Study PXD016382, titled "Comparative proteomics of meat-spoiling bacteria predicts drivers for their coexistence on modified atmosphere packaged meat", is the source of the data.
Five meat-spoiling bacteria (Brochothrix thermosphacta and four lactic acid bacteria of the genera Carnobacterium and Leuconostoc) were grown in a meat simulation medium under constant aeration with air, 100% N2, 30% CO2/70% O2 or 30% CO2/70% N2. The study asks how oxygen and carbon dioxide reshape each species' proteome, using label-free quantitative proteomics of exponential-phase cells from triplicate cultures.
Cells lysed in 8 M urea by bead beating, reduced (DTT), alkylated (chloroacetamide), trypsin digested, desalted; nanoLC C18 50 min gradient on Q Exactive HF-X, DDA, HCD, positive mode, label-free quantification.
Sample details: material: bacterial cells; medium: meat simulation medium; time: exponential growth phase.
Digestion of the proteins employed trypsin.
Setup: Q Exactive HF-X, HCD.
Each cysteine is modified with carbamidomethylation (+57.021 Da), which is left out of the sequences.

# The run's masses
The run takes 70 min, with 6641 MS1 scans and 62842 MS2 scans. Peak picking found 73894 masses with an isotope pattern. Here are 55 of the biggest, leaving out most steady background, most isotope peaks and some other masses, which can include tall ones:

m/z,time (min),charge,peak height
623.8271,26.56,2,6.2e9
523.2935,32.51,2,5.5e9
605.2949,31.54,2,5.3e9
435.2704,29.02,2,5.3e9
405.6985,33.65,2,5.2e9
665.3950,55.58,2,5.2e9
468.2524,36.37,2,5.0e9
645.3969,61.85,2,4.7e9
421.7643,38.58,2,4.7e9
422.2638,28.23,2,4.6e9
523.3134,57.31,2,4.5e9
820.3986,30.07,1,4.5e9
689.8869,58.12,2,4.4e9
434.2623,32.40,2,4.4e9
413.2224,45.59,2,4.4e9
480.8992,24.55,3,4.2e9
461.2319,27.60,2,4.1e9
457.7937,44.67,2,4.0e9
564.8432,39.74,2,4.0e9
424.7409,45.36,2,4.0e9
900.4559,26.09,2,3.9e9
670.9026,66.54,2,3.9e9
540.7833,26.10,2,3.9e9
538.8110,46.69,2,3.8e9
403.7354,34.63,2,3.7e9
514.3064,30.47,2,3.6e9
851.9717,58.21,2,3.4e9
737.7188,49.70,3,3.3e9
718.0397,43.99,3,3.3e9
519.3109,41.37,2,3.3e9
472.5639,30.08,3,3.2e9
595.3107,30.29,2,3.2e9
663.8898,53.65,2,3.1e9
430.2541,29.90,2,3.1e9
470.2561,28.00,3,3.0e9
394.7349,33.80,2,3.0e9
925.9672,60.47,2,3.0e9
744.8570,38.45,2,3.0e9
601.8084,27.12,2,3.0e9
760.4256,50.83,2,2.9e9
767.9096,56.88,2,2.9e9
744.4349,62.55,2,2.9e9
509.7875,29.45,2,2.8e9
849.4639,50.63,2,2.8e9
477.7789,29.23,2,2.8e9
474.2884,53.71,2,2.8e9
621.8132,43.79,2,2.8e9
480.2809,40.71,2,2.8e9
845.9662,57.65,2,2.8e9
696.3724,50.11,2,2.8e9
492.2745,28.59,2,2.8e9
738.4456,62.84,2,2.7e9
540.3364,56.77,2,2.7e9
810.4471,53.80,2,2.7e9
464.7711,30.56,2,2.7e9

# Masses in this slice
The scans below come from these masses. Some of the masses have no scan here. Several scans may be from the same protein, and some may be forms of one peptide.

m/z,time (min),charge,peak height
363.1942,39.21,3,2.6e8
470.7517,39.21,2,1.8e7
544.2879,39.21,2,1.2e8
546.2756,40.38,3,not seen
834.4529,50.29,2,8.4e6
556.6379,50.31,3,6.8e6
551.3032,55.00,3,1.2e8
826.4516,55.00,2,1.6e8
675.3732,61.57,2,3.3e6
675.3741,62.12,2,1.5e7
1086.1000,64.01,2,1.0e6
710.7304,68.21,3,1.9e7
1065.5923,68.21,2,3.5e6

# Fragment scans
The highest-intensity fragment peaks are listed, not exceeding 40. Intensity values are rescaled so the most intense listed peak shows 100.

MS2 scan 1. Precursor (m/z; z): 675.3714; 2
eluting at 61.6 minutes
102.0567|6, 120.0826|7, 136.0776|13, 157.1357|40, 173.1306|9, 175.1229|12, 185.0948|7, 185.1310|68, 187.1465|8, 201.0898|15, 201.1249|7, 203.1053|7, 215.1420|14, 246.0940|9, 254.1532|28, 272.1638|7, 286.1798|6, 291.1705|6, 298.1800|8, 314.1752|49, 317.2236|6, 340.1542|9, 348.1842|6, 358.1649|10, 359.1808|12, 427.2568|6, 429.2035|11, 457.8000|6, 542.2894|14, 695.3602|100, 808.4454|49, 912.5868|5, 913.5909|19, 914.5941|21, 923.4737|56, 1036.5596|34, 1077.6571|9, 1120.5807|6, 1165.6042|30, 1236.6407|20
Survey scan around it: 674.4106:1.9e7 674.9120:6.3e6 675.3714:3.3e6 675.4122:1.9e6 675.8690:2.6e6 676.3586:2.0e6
Identified fragments:
- 175.1229: y1
- 695.3602: y5
- 348.1842: y5^2+
- 808.4454: y6
- 923.4737: y7
- 1036.5596: y8
- 1165.6042: y9
- 1236.6407: y10
- 185.1310: b2
- 314.1752: b3
- 427.2568: b4
- 542.2894: b5
- 157.1357: a2
- 286.1798: a3
- 201.0898: AE internal
- 340.1542: ELD-H2O internal
- 358.1649: ELD internal
- 429.2035: AELD internal
- 102.0567: immonium E
- 120.0826: immonium F
Call: IAELDLPFFER
Confidence in the match: high
Not ruled out: none

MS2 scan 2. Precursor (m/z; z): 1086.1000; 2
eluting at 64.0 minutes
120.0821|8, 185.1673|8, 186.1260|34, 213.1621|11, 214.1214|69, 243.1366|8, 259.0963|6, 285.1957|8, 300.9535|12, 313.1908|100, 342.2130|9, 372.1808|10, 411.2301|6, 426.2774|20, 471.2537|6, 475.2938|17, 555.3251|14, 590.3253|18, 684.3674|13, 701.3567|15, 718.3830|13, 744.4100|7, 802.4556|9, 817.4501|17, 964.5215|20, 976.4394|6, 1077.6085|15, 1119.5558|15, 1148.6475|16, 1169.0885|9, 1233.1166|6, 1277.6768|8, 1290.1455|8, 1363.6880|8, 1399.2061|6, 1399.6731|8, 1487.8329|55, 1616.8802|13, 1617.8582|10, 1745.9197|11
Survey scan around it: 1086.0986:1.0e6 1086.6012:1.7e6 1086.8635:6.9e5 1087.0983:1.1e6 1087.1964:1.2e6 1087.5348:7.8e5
Identified fragments:
- 817.4501: y7
- 964.5215: y8
- 1077.6085: y9
- 1148.6475: y10
- 1487.8329: y13
- 1616.8802: y14
- 1745.9197: y15
- 214.1214: b2
- 313.1908: b3
- 426.2774: b4
- 555.3251: b5
- 684.3674: b6
- 186.1260: a2
- 285.1957: a3
- 185.1673: VI-CO internal
- 213.1621: VI internal
- 243.1366: IE internal
- 259.0963: EE internal
- 372.1808: IEE internal
- 411.2301: PLEA internal
- 471.2537: VIEE internal
- 120.0821: immonium F
Call: NVVIEEPLEALFIQNSEVK
Confidence in the match: high
Not ruled out: none

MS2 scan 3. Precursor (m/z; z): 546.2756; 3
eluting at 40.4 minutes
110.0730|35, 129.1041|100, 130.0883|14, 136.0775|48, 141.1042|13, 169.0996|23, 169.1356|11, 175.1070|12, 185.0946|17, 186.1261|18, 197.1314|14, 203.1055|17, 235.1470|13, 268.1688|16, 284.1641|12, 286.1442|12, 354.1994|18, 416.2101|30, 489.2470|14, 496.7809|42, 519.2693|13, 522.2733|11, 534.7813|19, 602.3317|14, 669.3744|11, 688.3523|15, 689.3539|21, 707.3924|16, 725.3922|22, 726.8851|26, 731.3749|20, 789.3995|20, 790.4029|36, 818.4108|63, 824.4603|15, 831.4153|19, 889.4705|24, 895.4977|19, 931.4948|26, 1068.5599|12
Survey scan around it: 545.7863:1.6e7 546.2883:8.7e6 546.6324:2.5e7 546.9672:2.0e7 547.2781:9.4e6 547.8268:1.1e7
Identified fragments:
- 130.0883: y1-NH3
- 136.0775: immonium Y
Call: EAYMQLAVKPDEDK
Confidence in the match: low
Not ruled out: none

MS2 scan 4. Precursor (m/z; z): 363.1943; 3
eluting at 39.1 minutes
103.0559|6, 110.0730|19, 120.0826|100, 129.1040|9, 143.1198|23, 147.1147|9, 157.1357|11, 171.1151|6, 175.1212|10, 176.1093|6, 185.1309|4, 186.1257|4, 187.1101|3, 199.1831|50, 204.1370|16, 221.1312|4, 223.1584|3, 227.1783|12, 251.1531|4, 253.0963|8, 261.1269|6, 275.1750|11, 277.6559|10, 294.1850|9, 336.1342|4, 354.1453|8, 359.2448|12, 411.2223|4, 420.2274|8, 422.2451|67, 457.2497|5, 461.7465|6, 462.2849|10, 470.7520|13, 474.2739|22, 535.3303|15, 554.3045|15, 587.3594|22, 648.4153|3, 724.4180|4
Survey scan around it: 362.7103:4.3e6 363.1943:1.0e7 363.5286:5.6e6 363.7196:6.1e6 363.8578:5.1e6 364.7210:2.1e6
Identified fragments:
- 175.1212: y1
- 359.2448: y3
- 474.2739: y4
- 587.3594: y5
- 294.1850: y5^2+
- 724.4180: y6
- 420.2274: y7^2+
- 470.7520: y8^2+
- 457.2497: y4-NH3
- 411.2223: y7-H2O^2+
- 461.7465: y8-H2O^2+
- 221.1312: a2
- 157.1357: AL-CO internal
- 185.1309: AL internal
- 223.1584: HL-CO internal
- 251.1531: HL internal
- 253.0963: DH internal
- 336.1342: TDH-H2O internal
- 354.1453: TDH internal
- 110.0730: immonium H
- 120.0826: immonium F
Call: FTDHLDALR
Confidence in the match: high
Not ruled out: none

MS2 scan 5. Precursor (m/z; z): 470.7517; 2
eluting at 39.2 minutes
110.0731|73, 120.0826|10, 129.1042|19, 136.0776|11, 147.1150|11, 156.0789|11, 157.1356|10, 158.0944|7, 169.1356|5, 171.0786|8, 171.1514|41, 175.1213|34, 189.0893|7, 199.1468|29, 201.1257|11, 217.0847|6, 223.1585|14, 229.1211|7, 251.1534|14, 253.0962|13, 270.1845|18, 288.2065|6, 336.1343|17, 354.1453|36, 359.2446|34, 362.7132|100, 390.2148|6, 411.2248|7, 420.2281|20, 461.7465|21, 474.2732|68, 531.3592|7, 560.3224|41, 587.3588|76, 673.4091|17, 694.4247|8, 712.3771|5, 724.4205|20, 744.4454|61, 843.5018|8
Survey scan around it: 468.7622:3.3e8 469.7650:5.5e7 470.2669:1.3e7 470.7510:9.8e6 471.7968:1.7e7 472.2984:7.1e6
Compared with scan 4, this peptide measures about 147.07 Da lighter. Recurring here: scan 4's y1, y3, y4, y5, y6 and y7^2+.
Identified fragments:
- 175.1213: y1
- 288.2065: y2
- 359.2446: y3
- 474.2732: y4
- 587.3588: y5
- 724.4205: y6
- 362.7132: y6^2+
- 420.2281: y7^2+
- 217.0847: b2
- 354.1453: b3
- 158.0944: y1-NH3
- 411.2248: y7-H2O^2+
- 336.1343: b3-H2O
- 189.0893: a2
- 461.7465: p-H2O^2+
- 201.1257: LD-CO internal
- 223.1585: HL-CO internal
- 229.1211: LD internal
- 251.1534: HL internal
- 253.0962: DH internal
- 110.0731: immonium H
Call: TDHLDALR
Confidence in the match: high
Not ruled out: none

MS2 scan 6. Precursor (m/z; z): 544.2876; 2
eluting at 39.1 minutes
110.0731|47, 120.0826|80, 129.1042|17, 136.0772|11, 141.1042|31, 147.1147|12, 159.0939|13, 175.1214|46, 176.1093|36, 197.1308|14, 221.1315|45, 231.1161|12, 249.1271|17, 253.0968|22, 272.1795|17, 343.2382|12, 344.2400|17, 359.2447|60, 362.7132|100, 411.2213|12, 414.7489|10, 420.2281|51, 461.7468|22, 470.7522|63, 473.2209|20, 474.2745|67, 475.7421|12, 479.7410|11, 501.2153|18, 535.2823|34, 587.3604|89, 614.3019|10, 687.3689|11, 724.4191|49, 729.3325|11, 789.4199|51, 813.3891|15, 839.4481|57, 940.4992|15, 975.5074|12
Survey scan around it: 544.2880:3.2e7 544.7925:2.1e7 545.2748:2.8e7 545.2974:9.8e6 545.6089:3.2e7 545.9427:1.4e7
Same neutral mass as scan 4, at another charge and at about the same time. Recurring here: scan 4's y1, y3, y4, y5, y6, y7^2+ and y8^2+.
Identified fragments:
- 175.1214: y1
- 359.2447: y3
- 474.2745: y4
- 587.3604: y5
- 724.4191: y6
- 362.7132: y6^2+
- 839.4481: y7
- 420.2281: y7^2+
- 940.4992: y8
- 470.7522: y8^2+
- 249.1271: b2
- 501.2153: b4
- 614.3019: b5
- 729.3325: b6
- 411.2213: y7-H2O^2+
- 461.7468: y8-H2O^2+
- 231.1161: b2-H2O
- 221.1315: a2
- 473.2209: a4
- 535.2823: p-H2O^2+
- 253.0968: DH internal
- 110.0731: immonium H
- 120.0826: immonium F
Call: FTDHLDALR
Confidence in the match: high
Not ruled out: none

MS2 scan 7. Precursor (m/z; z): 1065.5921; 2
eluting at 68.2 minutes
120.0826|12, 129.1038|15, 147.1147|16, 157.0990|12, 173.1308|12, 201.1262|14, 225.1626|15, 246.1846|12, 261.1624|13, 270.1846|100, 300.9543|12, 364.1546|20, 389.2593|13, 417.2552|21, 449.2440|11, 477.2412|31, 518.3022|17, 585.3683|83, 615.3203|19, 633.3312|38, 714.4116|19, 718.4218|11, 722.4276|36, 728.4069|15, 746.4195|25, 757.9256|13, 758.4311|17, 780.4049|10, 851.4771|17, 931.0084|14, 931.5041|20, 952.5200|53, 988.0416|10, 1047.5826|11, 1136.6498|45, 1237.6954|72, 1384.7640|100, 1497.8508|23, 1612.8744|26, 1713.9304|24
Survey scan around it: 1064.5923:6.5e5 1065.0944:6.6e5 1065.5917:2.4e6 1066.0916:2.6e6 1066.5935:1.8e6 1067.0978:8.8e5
Identified fragments:
- 147.1147: y1
- 246.1846: y2
- 585.3683: y5
- 722.4276: y6
- 851.4771: y7
- 952.5200: y8
- 1136.6498: y10
- 1237.6954: y11
- 1384.7640: y12
- 1497.8508: y13
- 1612.8744: y14
- 1713.9304: y15
- 931.0084: y16^2+
- 157.0990: b2
- 270.1846: b3
- 417.2552: b4
- 518.3022: b5
- 633.3312: b6
- 746.4195: b7
- 615.3203: b6-H2O
- 728.4069: b7-H2O
- 129.1038: a2
- 389.2593: a4
- 718.4218: a7
- 261.1624: IF internal
- 364.1546: FTD internal
- 477.2412: IFTD internal
- 120.0826: immonium F
- 931.5041: y16^2+ 13C
Call: GVIFTDIFTALTEHPELVK
Confidence in the match: high
Not ruled out: none

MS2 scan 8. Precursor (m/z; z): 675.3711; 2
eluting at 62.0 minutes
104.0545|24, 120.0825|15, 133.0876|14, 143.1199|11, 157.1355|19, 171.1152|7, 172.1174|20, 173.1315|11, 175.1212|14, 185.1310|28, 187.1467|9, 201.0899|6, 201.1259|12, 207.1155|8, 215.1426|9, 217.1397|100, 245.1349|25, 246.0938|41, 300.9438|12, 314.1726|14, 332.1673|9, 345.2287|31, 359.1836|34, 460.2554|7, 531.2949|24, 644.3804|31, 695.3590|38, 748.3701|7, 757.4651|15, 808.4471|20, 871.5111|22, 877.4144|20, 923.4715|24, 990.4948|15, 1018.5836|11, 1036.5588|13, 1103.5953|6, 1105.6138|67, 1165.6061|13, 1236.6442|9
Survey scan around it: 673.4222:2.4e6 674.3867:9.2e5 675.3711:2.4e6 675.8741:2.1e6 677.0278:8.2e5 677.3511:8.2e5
Same precursor as scan 1 and at about the same time. The peaks in common include scan 1's b3, y1, y5, y6, y7, y8, y9 and y10.
Identified fragments:
- 175.1212: y1
- 695.3590: y5
- 808.4471: y6
- 923.4715: y7
- 1036.5588: y8
- 1165.6061: y9
- 1236.6442: y10
- 185.1310: b2
- 314.1726: b3
- 157.1355: a2
- 120.0825: immonium F
Call: IAELDLPFFER
Confidence in the match: high
Not ruled out: none

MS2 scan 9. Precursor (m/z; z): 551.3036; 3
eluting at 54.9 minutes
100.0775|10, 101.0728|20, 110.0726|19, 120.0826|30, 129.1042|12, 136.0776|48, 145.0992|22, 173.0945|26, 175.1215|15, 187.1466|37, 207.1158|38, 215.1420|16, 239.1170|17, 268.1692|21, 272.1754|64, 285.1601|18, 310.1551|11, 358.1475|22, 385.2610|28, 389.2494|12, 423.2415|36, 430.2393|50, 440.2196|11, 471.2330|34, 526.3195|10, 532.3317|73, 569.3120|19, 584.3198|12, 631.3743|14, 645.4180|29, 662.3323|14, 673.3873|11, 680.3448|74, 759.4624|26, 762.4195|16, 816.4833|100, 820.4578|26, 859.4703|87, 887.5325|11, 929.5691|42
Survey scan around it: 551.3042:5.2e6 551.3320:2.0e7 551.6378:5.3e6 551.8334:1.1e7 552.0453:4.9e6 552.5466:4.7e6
Identified fragments:
- 631.3743: y5
- 762.4195: y6
- 859.4703: y7
- 430.2393: y7^2+
- 239.1170: b2
- 310.1551: b3
- 423.2415: b4
- 680.3448: b6
- 129.1042: y1-H2O
- 662.3323: b6-H2O
- 358.1475: PME internal
- 471.2330: LPME internal
- 584.3198: PMELI internal
- 101.0728: immonium Q
- 110.0726: immonium H
Call: HTALEQLPMELIEK
Confidence in the match: high
Not ruled out: none

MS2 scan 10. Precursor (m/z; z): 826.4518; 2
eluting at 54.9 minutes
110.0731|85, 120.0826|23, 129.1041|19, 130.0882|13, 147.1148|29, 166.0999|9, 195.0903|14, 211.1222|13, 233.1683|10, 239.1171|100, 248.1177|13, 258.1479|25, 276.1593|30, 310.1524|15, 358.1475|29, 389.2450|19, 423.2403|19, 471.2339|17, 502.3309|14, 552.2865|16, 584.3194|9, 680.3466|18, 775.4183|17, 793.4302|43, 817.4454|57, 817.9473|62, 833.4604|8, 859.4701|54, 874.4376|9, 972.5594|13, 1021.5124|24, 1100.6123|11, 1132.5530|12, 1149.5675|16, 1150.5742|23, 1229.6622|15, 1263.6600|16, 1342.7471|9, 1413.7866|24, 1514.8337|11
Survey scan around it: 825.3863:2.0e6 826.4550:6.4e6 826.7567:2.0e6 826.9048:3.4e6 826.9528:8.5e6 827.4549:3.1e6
The same neutral mass as scan 9, in a different charge state and at about the same time. Shared peaks include scan 9's b2, b3, b4, b6 and y7.
Identified fragments:
- 147.1148: y1
- 276.1593: y2
- 389.2450: y3
- 502.3309: y4
- 859.4701: y7
- 972.5594: y8
- 1100.6123: y9
- 1229.6622: y10
- 1342.7471: y11
- 1413.7866: y12
- 1514.8337: y13
- 239.1171: b2
- 310.1524: b3
- 423.2403: b4
- 552.2865: b5
- 680.3466: b6
- 793.4302: b7
- 1150.5742: b10
- 1263.6600: b11
- 129.1041: y1-H2O
- 130.0882: y1-NH3
- 258.1479: y2-H2O
- 775.4183: b7-H2O
- 1132.5530: b10-H2O
- 211.1222: a2
- 817.4454: p-H2O^2+
- 358.1475: PME internal
- 471.2339: LPME internal
- 584.3194: PMELI internal
- 110.0731: immonium H
- 817.9473: p-H2O^2+ 13C
Call: HTALEQLPMELIEK
Confidence in the match: high
Not ruled out: none

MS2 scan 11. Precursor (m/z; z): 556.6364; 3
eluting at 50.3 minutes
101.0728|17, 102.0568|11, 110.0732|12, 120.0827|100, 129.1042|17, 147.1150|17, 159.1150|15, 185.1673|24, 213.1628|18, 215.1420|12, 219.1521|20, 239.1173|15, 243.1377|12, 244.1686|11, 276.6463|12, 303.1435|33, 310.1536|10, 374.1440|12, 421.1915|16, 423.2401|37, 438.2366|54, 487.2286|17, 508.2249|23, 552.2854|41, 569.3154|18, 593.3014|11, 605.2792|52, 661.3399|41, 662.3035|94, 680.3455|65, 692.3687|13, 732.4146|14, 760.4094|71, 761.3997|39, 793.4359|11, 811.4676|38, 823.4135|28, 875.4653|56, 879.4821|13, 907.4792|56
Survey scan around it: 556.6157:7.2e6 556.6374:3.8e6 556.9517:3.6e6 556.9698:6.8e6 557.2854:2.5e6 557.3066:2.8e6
Relative to scan 10, the neutral mass is about 16.00 Da heavier. Shared peaks include scan 10's b2, b3, b4, b5, b6, b7 and y1. Moved by the same mass: that scan's y7 to 875.4653.
Identified fragments:
- 147.1150: y1
- 875.4653: y7
- 438.2366: y7^2+
- 239.1173: b2
- 310.1536: b3
- 423.2401: b4
- 552.2854: b5
- 276.6463: b5^2+
- 680.3455: b6
- 793.4359: b7
- 761.3997: b13^2+
- 129.1042: y1-H2O
- 811.4676: y7-CH4SO
- 374.1440: PM[Oxidation]E internal
- 487.2286: LPM[Oxidation]E internal
- 101.0728: immonium Q
- 102.0568: immonium E
- 110.0732: immonium H
Call: HTALEQLPM[Oxidation]ELIEK
Confidence in the match: high
Not ruled out: none
Probably mixed in: DREFIVFVGPSGCGK [z=3] - y4 421.1915, y5 508.2249, y6 605.2792, b5 661.3399, y7 662.3035, b6 760.4094, b7 907.4792

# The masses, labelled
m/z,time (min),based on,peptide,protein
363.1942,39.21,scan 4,FTDHLDALR,sufD
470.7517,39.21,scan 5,TDHLDALR,sufD
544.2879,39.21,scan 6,FTDHLDALR,sufD
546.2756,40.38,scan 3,EAYMQLAVKPDEDK (uncertain),"sufD, if the peptide is right"
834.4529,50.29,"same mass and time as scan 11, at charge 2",HTALEQLPM[Oxidation]ELIEK,sufD
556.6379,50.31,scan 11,HTALEQLPM[Oxidation]ELIEK,sufD
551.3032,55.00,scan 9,HTALEQLPMELIEK,sufD
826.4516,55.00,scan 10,HTALEQLPMELIEK,sufD
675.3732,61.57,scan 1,IAELDLPFFER,sufD
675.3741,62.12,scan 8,IAELDLPFFER,sufD
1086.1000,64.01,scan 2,NVVIEEPLEALFIQNSEVK,a variant or close relative of sufD
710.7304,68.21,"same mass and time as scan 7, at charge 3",GVIFTDIFTALTEHPELVK,sufD
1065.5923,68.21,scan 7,GVIFTDIFTALTEHPELVK,sufD

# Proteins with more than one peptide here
- Scans 1, 2, 4, 5, 6, 7, 8, 9, 10 and 11: 6 peptides of Fe-S cluster assembly protein SufD (sufD, A0AAW9JWN3) or of its close relatives. Scan 3 may belong here too.